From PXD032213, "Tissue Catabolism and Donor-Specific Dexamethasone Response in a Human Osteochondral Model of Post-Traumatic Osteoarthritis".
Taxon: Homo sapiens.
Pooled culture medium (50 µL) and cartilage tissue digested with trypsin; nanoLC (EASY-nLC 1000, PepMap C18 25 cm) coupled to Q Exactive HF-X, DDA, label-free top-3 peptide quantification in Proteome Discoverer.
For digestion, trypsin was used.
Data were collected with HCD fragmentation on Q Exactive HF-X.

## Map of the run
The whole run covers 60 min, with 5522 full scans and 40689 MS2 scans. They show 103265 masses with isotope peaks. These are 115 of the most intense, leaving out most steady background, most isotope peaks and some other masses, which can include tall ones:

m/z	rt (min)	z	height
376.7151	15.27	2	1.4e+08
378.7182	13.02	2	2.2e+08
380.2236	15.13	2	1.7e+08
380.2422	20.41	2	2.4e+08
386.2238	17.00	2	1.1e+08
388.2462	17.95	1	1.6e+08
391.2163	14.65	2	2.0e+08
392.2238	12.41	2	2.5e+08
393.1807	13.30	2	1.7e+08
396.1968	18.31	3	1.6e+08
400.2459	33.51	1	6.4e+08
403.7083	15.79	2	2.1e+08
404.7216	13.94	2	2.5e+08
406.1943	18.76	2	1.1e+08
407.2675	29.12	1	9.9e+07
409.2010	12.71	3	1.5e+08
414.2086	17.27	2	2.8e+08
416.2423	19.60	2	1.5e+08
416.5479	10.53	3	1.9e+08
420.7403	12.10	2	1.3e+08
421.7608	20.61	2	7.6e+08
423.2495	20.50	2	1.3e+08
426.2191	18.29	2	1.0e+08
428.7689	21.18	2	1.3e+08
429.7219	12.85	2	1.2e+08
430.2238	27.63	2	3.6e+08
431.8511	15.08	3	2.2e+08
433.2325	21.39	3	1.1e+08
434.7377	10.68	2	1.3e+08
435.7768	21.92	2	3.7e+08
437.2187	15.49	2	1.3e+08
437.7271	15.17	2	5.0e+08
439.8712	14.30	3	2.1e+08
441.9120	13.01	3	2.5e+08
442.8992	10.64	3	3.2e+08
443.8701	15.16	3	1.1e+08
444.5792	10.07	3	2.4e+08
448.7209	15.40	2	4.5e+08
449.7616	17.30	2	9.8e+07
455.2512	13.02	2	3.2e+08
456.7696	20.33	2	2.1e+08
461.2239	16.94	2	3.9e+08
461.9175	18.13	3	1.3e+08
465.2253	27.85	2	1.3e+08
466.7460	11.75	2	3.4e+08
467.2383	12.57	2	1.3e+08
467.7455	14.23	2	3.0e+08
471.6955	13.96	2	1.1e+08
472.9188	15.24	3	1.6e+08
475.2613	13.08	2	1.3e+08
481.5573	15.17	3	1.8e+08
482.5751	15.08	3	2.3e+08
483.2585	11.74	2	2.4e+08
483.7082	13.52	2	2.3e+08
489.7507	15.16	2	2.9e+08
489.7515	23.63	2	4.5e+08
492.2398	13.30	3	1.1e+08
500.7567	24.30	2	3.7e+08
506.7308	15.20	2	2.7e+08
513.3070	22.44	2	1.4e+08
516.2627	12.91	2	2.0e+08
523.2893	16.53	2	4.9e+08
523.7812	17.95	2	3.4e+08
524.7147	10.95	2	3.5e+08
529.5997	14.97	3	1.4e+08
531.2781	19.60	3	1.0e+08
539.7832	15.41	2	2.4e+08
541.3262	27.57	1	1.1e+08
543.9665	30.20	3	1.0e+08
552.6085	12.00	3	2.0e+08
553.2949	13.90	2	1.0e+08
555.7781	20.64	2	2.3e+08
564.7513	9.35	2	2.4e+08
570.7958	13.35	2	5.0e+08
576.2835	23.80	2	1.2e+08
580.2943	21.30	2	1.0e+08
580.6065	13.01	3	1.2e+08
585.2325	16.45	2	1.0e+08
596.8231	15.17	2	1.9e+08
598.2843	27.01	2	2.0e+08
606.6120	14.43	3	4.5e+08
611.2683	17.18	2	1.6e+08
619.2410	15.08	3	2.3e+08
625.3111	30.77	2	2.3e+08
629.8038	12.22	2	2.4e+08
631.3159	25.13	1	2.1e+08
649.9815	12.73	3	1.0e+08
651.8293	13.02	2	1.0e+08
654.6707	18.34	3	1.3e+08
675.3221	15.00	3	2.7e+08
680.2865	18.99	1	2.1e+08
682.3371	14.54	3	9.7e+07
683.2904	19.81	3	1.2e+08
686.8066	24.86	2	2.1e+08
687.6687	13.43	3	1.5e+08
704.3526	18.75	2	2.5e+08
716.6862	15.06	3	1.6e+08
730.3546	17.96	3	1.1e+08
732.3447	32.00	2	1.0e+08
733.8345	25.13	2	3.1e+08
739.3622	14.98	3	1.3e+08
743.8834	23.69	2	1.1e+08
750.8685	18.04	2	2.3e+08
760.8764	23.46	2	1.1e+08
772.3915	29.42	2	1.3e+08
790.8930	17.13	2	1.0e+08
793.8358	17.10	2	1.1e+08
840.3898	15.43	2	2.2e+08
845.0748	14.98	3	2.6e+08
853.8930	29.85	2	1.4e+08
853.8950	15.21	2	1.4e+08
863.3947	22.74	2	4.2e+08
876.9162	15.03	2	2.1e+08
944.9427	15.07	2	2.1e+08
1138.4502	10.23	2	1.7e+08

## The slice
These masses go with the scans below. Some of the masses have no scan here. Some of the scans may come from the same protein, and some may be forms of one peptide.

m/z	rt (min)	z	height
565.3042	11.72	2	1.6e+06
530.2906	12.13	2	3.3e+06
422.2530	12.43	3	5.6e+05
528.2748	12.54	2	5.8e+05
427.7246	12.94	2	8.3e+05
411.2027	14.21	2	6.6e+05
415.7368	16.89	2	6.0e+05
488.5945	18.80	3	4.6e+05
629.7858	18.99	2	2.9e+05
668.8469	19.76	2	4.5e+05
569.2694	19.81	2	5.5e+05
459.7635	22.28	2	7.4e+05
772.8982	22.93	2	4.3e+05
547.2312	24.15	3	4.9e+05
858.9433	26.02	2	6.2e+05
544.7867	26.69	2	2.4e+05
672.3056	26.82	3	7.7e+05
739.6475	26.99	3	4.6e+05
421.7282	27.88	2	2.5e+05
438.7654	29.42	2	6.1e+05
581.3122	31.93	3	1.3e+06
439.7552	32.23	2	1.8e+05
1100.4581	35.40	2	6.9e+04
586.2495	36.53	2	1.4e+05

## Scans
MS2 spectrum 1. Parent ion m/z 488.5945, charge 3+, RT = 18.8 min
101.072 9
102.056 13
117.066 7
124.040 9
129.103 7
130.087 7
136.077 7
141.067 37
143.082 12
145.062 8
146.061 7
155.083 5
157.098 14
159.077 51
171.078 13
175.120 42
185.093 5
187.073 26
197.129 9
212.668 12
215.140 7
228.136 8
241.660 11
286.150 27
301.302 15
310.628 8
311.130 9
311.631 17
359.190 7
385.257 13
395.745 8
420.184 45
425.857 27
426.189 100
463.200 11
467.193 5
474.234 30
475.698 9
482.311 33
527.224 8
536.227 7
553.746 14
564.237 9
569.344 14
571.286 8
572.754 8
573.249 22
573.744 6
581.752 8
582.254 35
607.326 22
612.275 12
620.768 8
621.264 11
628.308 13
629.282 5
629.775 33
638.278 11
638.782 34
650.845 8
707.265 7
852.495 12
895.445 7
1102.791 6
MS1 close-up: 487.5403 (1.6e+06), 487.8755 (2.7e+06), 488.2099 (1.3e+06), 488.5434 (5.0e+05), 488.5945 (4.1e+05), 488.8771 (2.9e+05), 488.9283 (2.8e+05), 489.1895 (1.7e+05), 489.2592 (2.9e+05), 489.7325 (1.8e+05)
Annotated peaks:
y1 +R 175.120
y3 +PI 385.257
y4 +P 482.311
y4²⁺ 241.660
y5 +S 569.344
y8 +PSV 852.495
b2 +GS 145.062
b7 612.275
b10 +PSV 895.445
a2 117.066
Proposed sequence: GSGSSHVPSVSPPIR
Reliability: high, 85%

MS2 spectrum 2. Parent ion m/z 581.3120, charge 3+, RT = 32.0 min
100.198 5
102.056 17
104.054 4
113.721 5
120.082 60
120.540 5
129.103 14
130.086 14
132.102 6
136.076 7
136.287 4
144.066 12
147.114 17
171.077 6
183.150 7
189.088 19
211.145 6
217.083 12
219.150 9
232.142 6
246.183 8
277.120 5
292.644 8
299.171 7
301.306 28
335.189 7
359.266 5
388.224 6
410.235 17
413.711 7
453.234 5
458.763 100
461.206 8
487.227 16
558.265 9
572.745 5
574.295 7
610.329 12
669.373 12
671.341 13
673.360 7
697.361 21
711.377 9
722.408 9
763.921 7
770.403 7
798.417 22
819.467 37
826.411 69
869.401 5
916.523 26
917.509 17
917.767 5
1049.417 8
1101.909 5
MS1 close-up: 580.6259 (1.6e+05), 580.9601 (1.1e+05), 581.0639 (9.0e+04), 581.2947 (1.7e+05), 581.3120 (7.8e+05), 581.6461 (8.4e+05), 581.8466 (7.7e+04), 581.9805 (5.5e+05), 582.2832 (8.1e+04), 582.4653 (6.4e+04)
Annotated peaks:
y1 +K 147.114
y2 +V 246.183
y3 +I 359.266
y6 +SEF 722.408
y7 +P 819.467
y7²⁺ 410.235
y8 +P 916.523
y8²⁺ 458.763
b2 +DT 217.083
b4 +NR 487.227
b5²⁺ +P 292.644
b6 +L 697.361
b7 +E 826.411
b7²⁺ 413.711
b14²⁺ 798.417
y1-H2O 129.103
y1-NH3 130.086
b8-H2O²⁺ 453.234
a2 189.088
a6 669.373
internal PL-CO 183.150
internal PL 211.145
internal EF 277.120
internal PSEF 461.206
internal PPSEFI 671.341
internal PSEFIV 673.360
immonium E 102.056
immonium F 120.082
Proposed sequence: DTNRPLEPPSEFIVK
Reliability: very high, 99%

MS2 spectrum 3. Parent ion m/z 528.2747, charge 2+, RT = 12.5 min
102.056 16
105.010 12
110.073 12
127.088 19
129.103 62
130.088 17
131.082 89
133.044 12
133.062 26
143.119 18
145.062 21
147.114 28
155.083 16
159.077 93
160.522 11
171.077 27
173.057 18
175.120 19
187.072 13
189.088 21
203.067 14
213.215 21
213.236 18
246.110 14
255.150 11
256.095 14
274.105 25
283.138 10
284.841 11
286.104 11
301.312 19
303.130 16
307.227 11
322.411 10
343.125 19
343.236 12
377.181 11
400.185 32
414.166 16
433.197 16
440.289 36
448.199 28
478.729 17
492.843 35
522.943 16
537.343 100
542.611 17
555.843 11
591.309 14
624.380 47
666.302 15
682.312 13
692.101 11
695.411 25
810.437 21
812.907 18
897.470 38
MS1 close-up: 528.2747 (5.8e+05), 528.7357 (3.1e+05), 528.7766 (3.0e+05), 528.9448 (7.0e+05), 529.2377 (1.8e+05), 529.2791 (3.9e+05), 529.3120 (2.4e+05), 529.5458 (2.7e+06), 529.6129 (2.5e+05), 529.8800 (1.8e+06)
Annotated peaks:
y1 +K 147.114
y3 +PV 343.236
y4 +P 440.289
y5 +P 537.343
y6 +S 624.380
y7 +A 695.411
y8 +D 810.437
y9 +S 897.470
b2 +SA 159.077
b3 +S 246.110
y1-H2O 129.103
y1-NH3 130.088
b4-H2O 343.125
b5-H2O 414.166
a2 131.082
internal DA 187.072
internal SD 203.067
internal ASD-H2O 256.095
internal ASD 274.105
Proposed sequence: SASDASPPPVK
Reliability: very high, 99%

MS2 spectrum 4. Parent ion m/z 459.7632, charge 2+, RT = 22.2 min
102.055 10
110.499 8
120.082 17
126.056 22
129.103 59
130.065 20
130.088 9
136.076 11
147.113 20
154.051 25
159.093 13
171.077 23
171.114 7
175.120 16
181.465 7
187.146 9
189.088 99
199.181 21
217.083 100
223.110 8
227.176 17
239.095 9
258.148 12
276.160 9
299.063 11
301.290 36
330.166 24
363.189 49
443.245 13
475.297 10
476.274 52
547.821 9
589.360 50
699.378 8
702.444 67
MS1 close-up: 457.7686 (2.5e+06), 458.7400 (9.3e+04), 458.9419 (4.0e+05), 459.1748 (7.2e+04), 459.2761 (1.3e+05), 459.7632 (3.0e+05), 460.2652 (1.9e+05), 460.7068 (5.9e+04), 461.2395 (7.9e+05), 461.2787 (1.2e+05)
Annotated peaks:
y1 +K 147.113
y2 +E 276.160
y3 +S 363.189
y4 +L 476.274
y5 +L 589.360
y6 +L 702.444
b2 +SE 217.083
b3 +L 330.166
b4 +L 443.245
y1-H2O 129.103
y1-NH3 130.088
y2-H2O 258.148
a2 189.088
internal LL-CO 199.181
internal LL 227.176
immonium E 102.055
Proposed sequence: SELLLSEK
Reliability: very high, 99%

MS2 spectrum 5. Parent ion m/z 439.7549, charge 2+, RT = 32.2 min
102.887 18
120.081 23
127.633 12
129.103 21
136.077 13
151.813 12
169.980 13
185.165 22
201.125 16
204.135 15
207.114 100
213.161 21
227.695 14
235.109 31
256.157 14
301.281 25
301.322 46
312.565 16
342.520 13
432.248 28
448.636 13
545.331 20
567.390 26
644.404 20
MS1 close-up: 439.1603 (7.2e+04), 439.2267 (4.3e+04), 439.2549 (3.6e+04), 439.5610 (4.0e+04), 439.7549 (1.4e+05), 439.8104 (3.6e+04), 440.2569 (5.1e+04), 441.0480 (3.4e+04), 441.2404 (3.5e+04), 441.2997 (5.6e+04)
Annotated peaks:
y2 +GK 204.135
y4 +N[Deamidated]L 432.248
y5 +L 545.331
y6 +V 644.404
b2 +SF 235.109
y1-H2O 129.103
a2 207.114
internal VL-CO 185.165
internal VL 213.161
immonium F 120.081
Proposed sequence: SFVLN[Deamidated]LGK
Reliability: high, 95%

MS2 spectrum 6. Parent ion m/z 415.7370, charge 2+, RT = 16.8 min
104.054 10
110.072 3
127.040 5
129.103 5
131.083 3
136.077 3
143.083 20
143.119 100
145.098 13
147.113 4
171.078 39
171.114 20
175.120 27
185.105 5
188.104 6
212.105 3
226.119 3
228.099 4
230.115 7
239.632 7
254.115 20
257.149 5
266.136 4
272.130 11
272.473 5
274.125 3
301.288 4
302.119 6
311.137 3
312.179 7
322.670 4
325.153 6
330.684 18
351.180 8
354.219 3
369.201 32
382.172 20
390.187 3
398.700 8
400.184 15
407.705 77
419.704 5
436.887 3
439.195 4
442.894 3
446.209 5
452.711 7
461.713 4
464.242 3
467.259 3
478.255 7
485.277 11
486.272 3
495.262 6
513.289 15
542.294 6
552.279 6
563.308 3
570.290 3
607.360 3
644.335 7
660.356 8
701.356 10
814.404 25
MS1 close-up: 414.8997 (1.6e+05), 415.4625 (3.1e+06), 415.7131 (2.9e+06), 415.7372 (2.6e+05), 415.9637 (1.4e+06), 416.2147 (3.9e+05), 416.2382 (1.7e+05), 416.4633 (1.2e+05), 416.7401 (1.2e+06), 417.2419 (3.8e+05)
Annotated peaks: -
Proposed sequence: unassigned

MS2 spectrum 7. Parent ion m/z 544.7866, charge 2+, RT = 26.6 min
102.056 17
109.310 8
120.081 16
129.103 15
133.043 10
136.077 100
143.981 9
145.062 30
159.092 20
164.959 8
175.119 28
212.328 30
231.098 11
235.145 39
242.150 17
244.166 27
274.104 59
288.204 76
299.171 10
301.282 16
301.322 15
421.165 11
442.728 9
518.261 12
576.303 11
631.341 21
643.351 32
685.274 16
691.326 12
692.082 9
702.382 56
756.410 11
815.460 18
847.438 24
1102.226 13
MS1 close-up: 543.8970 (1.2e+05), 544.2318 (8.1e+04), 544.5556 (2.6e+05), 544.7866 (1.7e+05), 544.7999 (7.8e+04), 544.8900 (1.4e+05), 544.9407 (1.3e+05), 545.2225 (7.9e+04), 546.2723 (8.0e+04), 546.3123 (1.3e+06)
Annotated peaks:
y1 +R 175.119
y2 +I 288.204
y4 +DD 518.261
y5 +I 631.341
y6 +A 702.382
y7 +I 815.460
b2 +SG 145.062
b3 +E 274.104
immonium E 102.056
Proposed sequence: SGEIAIDDIR
Reliability: very high, 99%

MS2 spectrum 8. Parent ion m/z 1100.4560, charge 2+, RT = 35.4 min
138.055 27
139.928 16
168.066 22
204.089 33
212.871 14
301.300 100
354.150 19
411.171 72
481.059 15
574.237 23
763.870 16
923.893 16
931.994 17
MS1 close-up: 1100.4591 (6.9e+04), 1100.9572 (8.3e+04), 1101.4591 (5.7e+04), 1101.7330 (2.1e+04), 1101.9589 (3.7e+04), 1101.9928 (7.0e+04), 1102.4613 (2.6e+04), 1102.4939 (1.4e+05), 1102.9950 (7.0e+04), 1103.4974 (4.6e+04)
Annotated peaks:
y16²⁺ 923.893
b3 +C[Pyro-carbamidomethyl]PI 354.150
b4 +G 411.171
b5 +Y 574.237
Proposed sequence: C[Pyro-carbamidomethyl]PIGYSGLSC[Carbamidomethyl]ESC[Carbamidomethyl]DAHFTR
Reliability: very low, 35%

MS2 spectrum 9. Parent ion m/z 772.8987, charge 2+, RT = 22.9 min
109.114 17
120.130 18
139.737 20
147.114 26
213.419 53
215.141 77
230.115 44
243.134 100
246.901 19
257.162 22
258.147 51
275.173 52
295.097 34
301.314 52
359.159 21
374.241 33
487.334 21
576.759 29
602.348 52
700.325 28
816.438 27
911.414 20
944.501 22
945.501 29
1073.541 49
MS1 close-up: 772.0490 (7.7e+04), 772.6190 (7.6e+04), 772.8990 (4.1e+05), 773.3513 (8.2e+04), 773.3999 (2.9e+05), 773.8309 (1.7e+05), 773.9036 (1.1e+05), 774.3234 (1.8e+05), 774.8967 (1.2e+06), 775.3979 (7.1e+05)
Annotated peaks:
y1 +K 147.114
y2 +Q 275.173
y3 +V 374.241
y5 +DL 602.348
y7 +DV 816.438
y8 +Q 944.501
y9 +E 1073.541
b2 +LE 243.134
y2-H2O 257.162
y2-NH3 258.147
a2 215.141
internal TQ 230.115
internal ETQ 359.159
Proposed sequence: LETQEQDVDLVQK
Reliability: very high, 99%

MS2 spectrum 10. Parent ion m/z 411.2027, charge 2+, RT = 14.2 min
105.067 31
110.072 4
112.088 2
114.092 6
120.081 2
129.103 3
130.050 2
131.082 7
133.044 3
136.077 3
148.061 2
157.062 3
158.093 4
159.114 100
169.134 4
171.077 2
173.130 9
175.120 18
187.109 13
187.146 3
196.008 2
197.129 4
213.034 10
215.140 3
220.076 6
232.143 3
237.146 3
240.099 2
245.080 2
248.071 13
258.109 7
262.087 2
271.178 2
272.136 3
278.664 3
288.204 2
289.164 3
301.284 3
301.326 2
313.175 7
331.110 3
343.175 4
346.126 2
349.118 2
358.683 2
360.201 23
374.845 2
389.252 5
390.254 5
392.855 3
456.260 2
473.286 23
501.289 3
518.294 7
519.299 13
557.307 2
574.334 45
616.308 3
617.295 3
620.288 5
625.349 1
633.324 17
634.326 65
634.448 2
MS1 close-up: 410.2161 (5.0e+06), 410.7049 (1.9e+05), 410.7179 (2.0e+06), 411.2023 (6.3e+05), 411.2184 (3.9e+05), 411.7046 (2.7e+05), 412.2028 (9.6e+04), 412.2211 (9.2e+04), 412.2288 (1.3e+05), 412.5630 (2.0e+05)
Annotated peaks:
y1 +R 175.120
y2 +G 232.143
y3 +G 289.164
y5 +AI 473.286
y5²⁺ 237.146
y6 +T 574.334
b2 +SC[Carbamidomethyl] 248.071
b3 +T 349.118
y1-NH3 158.093
y3-NH3 272.136
y5-NH3 456.260
y6-NH3 557.307
y6-H2O²⁺ 278.664
y7-H2O²⁺ 358.683
b3-H2O 331.110
a2 220.076
immonium R-NH3 112.088
immonium C(cam) 133.044
Proposed sequence: SC[Carbamidomethyl]TAIGGR
Reliability: moderate, 80%
Other possibilities: SC[Carbamidomethyl]TIAGGR [very low, 20%]
These differ by one swap of neighbours.

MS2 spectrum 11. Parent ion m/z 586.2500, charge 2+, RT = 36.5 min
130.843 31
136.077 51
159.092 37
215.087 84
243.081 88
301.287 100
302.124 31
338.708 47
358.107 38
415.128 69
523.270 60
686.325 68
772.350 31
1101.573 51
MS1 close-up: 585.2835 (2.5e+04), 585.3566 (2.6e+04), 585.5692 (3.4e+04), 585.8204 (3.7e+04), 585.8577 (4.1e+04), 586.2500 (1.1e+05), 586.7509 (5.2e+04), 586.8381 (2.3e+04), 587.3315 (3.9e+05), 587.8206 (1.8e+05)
Annotated peaks:
y5 686.325
b2 +C[Pyro-carbamidomethyl]V 243.081
b3 +D 358.107
b4 +G 415.128
a2 215.087
immonium Y 136.077
Proposed sequence: C[Pyro-carbamidomethyl]VDGAYFNSR
Reliability: moderate, 75%

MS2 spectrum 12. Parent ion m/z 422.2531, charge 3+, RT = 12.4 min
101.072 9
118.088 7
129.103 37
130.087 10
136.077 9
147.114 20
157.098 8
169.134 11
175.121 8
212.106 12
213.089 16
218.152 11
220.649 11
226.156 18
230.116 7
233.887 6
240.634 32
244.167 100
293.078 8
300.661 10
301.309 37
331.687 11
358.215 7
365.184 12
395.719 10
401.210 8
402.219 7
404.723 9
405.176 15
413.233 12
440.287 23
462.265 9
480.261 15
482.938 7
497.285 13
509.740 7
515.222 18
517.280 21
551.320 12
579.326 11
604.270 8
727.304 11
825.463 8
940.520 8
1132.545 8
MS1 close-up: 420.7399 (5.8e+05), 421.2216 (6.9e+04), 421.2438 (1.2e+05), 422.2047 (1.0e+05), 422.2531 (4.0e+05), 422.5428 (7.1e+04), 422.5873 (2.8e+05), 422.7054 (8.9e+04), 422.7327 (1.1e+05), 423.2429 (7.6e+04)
Annotated peaks:
y1 +K 147.114
y2 +P 244.167
y4 +PV 440.287
y4²⁺ 220.649
b4 497.285
b7 +VTQ 825.463
b7²⁺ 413.233
y1-H2O 129.103
y1-NH3 130.087
y2-H2O 226.156
y5-NH3 551.320
b4-NH3 480.261
b4-NH3²⁺ 240.634
b5-NH3 579.326
b7-NH3²⁺ 404.723
internal TQ-H2O 212.106
internal PD 213.089
internal TQ 230.116
immonium Q 101.072
Proposed sequence: KRPDVTQPVPK
Reliability: high, 90%

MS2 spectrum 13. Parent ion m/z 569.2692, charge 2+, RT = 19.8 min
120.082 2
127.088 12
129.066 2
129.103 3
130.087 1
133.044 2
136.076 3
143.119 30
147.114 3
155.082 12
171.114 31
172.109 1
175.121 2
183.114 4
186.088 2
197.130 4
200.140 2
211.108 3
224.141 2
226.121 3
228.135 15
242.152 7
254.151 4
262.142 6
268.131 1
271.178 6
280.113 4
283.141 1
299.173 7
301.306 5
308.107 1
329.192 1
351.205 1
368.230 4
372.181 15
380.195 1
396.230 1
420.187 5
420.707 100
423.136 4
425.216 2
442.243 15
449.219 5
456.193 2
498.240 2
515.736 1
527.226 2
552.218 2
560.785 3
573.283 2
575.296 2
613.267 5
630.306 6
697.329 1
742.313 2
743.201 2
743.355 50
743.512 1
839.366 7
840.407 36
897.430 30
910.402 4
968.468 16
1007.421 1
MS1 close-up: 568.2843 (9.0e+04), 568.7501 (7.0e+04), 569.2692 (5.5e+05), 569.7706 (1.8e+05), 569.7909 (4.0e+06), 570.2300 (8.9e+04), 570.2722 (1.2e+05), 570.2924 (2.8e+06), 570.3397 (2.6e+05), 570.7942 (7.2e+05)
Annotated peaks:
y1 +K 147.114
y4 +GYM 498.240
y5 +N[Deamidated] 613.267
y6 +E 742.313
y7 +P 839.366
y7²⁺ 420.187
y8 +A 910.402
b2 +LN 228.135
b3 +A 299.173
b4 +P 396.230
y1-H2O 129.103
y1-NH3 130.087
y9-NH3 1007.421
b2-NH3 211.108
a2 200.140
a3 271.178
a4 368.230
immonium Y 136.076
Proposed sequence: LNAPEN[Deamidated]GYMK
Reliability: high, 90%

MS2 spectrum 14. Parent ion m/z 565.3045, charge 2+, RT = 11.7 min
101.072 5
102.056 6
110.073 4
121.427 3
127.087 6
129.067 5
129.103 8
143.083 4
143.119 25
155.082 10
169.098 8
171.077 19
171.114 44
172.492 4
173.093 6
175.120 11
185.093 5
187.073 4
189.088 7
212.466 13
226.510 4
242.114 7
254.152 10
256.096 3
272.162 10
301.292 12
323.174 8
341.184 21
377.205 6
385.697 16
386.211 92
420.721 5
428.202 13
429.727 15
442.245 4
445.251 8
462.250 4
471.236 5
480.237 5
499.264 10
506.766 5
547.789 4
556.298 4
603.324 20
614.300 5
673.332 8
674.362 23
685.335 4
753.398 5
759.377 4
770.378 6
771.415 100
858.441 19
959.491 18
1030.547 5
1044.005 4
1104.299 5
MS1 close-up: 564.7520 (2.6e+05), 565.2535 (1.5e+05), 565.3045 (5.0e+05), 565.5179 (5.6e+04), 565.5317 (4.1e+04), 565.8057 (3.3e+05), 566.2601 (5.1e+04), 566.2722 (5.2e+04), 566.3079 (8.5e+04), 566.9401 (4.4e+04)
Annotated peaks:
y1 +R 175.120
y4 +AQA 445.251
y6 +GT 603.324
y7 +A 674.362
y8 +P 771.415
y8²⁺ 386.211
y9 +S 858.441
y9²⁺ 429.727
y10 +T 959.491
b2 +VA 171.114
b3 +T 272.162
y8-H2O 753.398
y8-H2O²⁺ 377.205
y9-H2O²⁺ 420.721
y11-H2O²⁺ 506.766
b3-H2O 254.152
b4-H2O 341.184
a2 143.119
prec-H2O²⁺ 556.298
internal AG 129.067
internal AT-H2O 155.082
internal PA 169.098
internal TS-H2O 171.077
internal AT 173.093
internal SP 185.093
internal TS 189.088
immonium Q 101.072
Proposed sequence: VATSPAGTAQAR
Reliability: very high, 99%

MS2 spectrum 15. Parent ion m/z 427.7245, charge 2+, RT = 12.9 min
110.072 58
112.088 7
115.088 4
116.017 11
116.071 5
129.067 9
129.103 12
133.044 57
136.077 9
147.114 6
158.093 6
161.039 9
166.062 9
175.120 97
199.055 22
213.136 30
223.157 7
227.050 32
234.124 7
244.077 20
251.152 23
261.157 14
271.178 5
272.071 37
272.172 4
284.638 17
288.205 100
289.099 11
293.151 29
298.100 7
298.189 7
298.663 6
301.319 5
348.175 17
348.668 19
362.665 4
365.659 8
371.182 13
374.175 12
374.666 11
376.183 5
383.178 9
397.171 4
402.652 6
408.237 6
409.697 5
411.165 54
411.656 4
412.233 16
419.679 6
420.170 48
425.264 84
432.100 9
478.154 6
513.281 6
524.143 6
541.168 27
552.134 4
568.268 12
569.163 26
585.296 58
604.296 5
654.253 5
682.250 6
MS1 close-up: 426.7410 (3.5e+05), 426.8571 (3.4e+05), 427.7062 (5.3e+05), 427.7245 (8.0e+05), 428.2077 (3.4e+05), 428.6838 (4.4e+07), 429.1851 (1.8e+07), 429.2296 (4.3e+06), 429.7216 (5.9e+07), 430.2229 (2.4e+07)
Annotated peaks:
y1 +K 147.114
y2 +N 261.157
y3 +D 376.183
y5 +ID 604.296
y6²⁺ +H 371.182
b2 +IH 251.152
y1-H2O 129.103
y6-NH3²⁺ 362.665
a2 223.157
immonium H 110.072
Proposed sequence: IHIDDNK
Reliability: low, 60%

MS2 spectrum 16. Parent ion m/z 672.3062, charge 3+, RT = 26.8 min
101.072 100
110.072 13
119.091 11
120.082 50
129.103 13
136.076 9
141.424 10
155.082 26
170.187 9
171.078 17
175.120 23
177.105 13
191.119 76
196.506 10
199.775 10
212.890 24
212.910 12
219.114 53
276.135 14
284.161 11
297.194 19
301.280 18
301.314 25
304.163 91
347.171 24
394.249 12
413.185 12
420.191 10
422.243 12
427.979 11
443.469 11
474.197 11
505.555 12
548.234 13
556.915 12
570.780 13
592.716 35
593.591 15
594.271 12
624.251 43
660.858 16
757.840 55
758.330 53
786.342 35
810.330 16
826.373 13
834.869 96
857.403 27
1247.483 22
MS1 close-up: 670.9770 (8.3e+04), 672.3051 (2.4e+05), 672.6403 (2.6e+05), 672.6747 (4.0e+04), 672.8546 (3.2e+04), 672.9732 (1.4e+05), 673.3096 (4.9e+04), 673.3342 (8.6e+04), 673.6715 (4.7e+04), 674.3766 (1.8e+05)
Annotated peaks:
y1 +R 175.120
y2 +E 304.163
y4 +ED 548.234
y6 +FD 810.330
y7²⁺ +H 474.197
y11 1247.483
y11²⁺ 624.251
y14²⁺ +PGI 757.840
y15²⁺ +G 786.342
y16²⁺ +P 834.869
y16³⁺ 556.915
b2 +AF 219.114
b3 +Q 347.171
a2 191.119
internal PG 155.082
internal FQ 276.135
internal PGPGI 422.243
immonium Q 101.072
immonium H 110.072
immonium F 120.082
Proposed sequence: AFQPGPGIGGDAHFDEDER
Reliability: very high, 99%

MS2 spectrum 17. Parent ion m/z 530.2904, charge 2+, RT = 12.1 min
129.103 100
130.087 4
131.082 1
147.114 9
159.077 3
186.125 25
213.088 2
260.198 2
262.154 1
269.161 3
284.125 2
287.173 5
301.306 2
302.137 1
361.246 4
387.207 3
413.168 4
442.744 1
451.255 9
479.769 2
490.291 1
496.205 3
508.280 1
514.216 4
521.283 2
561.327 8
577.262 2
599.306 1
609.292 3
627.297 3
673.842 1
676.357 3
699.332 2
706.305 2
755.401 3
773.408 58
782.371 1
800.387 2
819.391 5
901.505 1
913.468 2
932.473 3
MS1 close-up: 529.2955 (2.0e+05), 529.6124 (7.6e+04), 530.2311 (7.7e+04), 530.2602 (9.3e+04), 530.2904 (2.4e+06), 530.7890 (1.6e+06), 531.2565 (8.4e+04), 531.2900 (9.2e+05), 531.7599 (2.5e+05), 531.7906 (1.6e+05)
Annotated peaks:
y1 +K 147.114
y2 +L 260.198
y3 +T 361.246
y4 +E 490.291
y5 +A 561.327
y6 +D 676.357
y7 +P 773.408
y7²⁺ 387.207
y8 +K 901.505
y8²⁺ 451.255
y9²⁺ +G 479.769
b2 +TG 159.077
b3 +K 287.173
b7 699.332
b8 +T 800.387
b9 +L 913.468
y1-H2O 129.103
y1-NH3 130.087
y7-H2O 755.401
y8-NH3²⁺ 442.744
b3-H2O 269.161
b8-H2O 782.371
a2 131.082
prec-H2O²⁺ 521.283
internal GK 186.125
internal PD 213.088
internal PDA 284.125
internal AET 302.137
internal PDAE 413.168
internal PDAET 514.216
Proposed sequence: TGKPDAETLK
Reliability: very high, 99%

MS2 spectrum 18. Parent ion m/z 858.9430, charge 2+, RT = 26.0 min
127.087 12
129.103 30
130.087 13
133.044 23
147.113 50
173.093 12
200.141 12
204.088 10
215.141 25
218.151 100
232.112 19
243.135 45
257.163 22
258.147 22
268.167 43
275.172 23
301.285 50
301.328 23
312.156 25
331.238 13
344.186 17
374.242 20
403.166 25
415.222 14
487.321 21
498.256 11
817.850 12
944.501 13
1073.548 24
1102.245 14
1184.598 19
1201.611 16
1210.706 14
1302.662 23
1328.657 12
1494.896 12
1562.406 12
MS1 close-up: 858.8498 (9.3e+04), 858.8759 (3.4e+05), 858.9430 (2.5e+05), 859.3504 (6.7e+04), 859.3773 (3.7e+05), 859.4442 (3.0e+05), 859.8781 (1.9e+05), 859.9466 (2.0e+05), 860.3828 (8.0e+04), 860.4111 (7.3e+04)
Against scan 9, this peptide measures about 172.09 Da heavier. The peaks in common include scan 9's y1, y2, y3, y8 and y9. Shifted by that mass: that scan's b2 to 415.222 (b4 here).
Annotated peaks:
y1 +K 147.113
y2 +Q 275.172
y3 +V 374.242
y4 +L 487.321
y8 944.501
y9 +E 1073.548
y10 +Q 1201.611
y11 +T 1302.662
b2 +AT 173.093
b4 +LE 415.222
y1-H2O 129.103
y1-NH3 130.087
y2-H2O 257.163
y2-NH3 258.147
y10-NH3 1184.598
b3-H2O 268.167
b5-H2O 498.256
internal TLE 344.186
Proposed sequence: ATLETQEQDVDLVQK
Reliability: very high, 99%

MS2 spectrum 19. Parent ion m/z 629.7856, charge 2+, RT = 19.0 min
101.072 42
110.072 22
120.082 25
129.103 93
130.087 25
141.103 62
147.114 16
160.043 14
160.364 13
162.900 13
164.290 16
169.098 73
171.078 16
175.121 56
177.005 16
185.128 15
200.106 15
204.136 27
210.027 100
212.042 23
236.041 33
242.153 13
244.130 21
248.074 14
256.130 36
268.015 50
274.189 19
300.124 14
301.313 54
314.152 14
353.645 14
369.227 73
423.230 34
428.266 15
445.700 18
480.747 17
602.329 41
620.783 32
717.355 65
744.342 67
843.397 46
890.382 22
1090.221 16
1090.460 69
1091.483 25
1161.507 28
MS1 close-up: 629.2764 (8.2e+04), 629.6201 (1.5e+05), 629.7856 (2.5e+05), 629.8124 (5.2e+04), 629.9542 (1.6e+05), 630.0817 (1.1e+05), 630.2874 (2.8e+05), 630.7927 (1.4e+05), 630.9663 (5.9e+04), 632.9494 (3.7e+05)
Annotated peaks:
y1 +R 175.121
y3 +PP 369.227
y6 +DME 744.342
y7 +V 843.397
y9 +SC[Carbamidomethyl] 1090.460
y10 +A 1161.507
b2 +PA 169.098
b3 +S 256.130
a2 141.103
prec-H2O²⁺ 620.783
Proposed sequence: PASC[Carbamidomethyl]VDMEPPR
Reliability: very high, 99%

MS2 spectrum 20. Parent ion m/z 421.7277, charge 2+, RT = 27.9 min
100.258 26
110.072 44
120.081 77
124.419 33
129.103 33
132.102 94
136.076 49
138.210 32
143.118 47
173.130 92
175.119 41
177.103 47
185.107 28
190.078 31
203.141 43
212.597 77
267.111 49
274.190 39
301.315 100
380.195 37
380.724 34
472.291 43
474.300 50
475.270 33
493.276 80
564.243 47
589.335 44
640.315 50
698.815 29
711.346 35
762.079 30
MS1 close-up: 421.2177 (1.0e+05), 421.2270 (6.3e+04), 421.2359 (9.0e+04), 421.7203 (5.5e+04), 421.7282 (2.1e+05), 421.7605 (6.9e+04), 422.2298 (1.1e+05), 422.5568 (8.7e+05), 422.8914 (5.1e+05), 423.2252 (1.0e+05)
Annotated peaks:
y1 +L 132.102
y2 +A 203.141
b2 +EH 267.111
b3 +L 380.195
b4 +L 493.276
b5 +M[Oxidation] 640.315
b6 +A 711.346
b4-H2O 475.270
immonium H 110.072
Proposed sequence: EHLLM[Oxidation]AL
Reliability: very high, 98%

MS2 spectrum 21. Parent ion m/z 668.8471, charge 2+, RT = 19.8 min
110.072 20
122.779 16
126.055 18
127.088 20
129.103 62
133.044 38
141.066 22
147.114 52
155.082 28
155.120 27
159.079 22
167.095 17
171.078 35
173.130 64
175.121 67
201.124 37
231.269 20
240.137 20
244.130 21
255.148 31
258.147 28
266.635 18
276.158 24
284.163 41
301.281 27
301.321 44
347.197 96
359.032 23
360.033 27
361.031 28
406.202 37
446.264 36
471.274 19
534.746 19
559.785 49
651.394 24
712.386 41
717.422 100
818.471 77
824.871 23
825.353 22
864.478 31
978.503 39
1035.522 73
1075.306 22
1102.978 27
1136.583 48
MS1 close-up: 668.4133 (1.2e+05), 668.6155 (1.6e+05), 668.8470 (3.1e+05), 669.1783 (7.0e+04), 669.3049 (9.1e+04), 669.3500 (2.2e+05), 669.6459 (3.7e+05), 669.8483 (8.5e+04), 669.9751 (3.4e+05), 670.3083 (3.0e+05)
Annotated peaks:
y1 +K 147.114
y2 +E 276.158
y3 +A 347.197
y4 +V 446.264
y7 +GTL 717.422
y8 +T 818.471
y9 +C[Carbamidomethyl] 978.503
y10 +G 1035.522
y11 +T 1136.583
b2 +LS 201.124
y1-H2O 129.103
y2-H2O 258.147
y11-H2O²⁺ 559.785
b3-H2O 284.163
a2 173.130
internal TG-H2O 141.066
internal TG 159.079
immonium C(cam) 133.044
Proposed sequence: LSTGC[Carbamidomethyl]TGTLVAEK
Reliability: very high, 99%

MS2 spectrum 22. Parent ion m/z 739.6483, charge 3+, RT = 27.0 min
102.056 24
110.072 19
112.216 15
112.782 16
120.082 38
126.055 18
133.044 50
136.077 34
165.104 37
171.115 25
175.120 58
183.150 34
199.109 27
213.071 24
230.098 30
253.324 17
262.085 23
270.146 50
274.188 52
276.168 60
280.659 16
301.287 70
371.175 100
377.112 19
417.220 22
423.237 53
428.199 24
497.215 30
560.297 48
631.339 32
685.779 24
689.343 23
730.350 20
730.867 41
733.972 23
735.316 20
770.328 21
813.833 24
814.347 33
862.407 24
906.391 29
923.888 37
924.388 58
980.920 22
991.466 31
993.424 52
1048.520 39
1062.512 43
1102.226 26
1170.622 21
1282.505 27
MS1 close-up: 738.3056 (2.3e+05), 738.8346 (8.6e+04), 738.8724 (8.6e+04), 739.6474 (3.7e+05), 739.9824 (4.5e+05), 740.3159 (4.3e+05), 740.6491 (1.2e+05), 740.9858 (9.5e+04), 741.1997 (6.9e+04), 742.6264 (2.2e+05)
Annotated peaks:
y1 +R 175.120
y2 +T 276.168
y3 +F 423.237
y4 +H 560.297
y5 +A 631.339
y7 +C[Carbamidomethyl]D 906.391
y8 +S 993.424
y8²⁺ 497.215
y10 +C[Carbamidomethyl]E 1282.505
y13²⁺ +GLS 770.328
y14²⁺ +S 813.833
y16²⁺ +GY 923.888
b3 +C[Carbamidomethyl]PI 371.175
b4 +G 428.199
b7 +YSG 735.316
a1 133.044
a2 230.098
prec-NH3³⁺ 733.972
internal IG 171.115
internal SC[Carbamidomethyl]E 377.112
immonium E 102.056
immonium H 110.072
immonium F 120.082
immonium Y 136.077
y16²⁺ M+1 924.388
Proposed sequence: C[Carbamidomethyl]PIGYSGLSC[Carbamidomethyl]ESC[Carbamidomethyl]DAHFTR
Reliability: very high, 99%

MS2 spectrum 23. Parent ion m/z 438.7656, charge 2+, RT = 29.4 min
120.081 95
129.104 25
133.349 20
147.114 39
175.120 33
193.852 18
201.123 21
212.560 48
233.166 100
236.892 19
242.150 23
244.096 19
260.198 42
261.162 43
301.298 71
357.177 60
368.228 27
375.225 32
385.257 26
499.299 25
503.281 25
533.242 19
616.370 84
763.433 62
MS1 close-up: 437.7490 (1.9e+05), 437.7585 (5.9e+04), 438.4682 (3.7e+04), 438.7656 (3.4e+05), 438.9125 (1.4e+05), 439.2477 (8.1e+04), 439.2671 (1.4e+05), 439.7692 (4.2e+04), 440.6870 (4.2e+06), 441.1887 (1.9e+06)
Annotated peaks:
y1 +K 147.114
y2 +I 260.198
y3 +D 375.225
y4 +Q 503.281
y5 +L 616.370
y6 +F 763.433
b2 +IF 261.162
y1-H2O 129.104
a2 233.166
internal LQ 242.150
internal QD 244.096
internal LQD 357.177
immonium F 120.081
Proposed sequence: IFLQDIK
Reliability: high, 95%

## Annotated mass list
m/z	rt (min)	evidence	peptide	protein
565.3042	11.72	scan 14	VATSPAGTAQAR	HSPG2
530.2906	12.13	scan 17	TGKPDAETLK	MMP1
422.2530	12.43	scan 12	KRPDVTQPVPK	INHBA
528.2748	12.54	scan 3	SASDASPPPVK	HSPG2
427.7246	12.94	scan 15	IHIDDNK (uncertain)	MUC19, if the peptide is right
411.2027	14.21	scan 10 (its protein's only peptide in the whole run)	SC[Carbamidomethyl]TAIGGR (uncertain)	DEFB112, if the peptide is right (rests on one peptide)
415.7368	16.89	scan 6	no label	-
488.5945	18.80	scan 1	GSGSSHVPSVSPPIR	HSPG2
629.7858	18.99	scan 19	PASC[Carbamidomethyl]VDMEPPR	SRPX
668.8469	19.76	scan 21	LSTGC[Carbamidomethyl]TGTLVAEK	PRSS23
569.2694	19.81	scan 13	LNAPEN[Deamidated]GYMK	SRPX
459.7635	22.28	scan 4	SELLLSEK	INHBA
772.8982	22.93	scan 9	LETQEQDVDLVQK	MMP1
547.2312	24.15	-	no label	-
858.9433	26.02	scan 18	ATLETQEQDVDLVQK	MMP1
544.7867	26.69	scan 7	SGEIAIDDIR	NRP2
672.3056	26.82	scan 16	AFQPGPGIGGDAHFDEDER	MMP1
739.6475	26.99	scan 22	C[Carbamidomethyl]PIGYSGLSC[Carbamidomethyl]ESC[Carbamidomethyl]DAHFTR	HSPG2
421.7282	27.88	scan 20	EHLLM[Oxidation]AL	HSPG2
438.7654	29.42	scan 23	IFLQDIK	FTH1
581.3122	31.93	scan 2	DTNRPLEPPSEFIVK	CDH11
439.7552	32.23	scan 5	SFVLN[Deamidated]LGK	LGALS1
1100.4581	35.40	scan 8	C[Pyro-carbamidomethyl]PIGYSGLSC[Carbamidomethyl]ESC[Carbamidomethyl]DAHFTR (only a guess)	HSPG2, if the peptide is right
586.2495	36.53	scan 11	C[Pyro-carbamidomethyl]VDGAYFNSR (uncertain)	SRPX, if the peptide is right

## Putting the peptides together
- Scans 1, 3, 14, 20 and 22: 5 peptides of Basement membrane-specific heparan sulfate proteoglycan core protein (HSPG2, P98160). These scans cover residues 733-751, 1075-1081, 2026-2037, 2044-2054 and 2619-2633 of its 4391 residues. Scan 8 may belong here too.
- Scans 4 and 12: 2 peptides of Inhibin beta A chain (INHBA, P08476). These scans cover residues 70-80 and 202-209 of its 426 residues.
- Scans 9, 16, 17 and 18: 4 peptides of Interstitial collagenase (MMP1, P03956). These scans cover residues 22-36, 76-85 and 184-202 of its 469 residues.
- Scans 13 and 19: 2 peptides of Sushi repeat-containing protein SRPX (SRPX, P78539). These scans cover residues 171-181 and 265-274 of its 464 residues. Scan 11 may belong here too.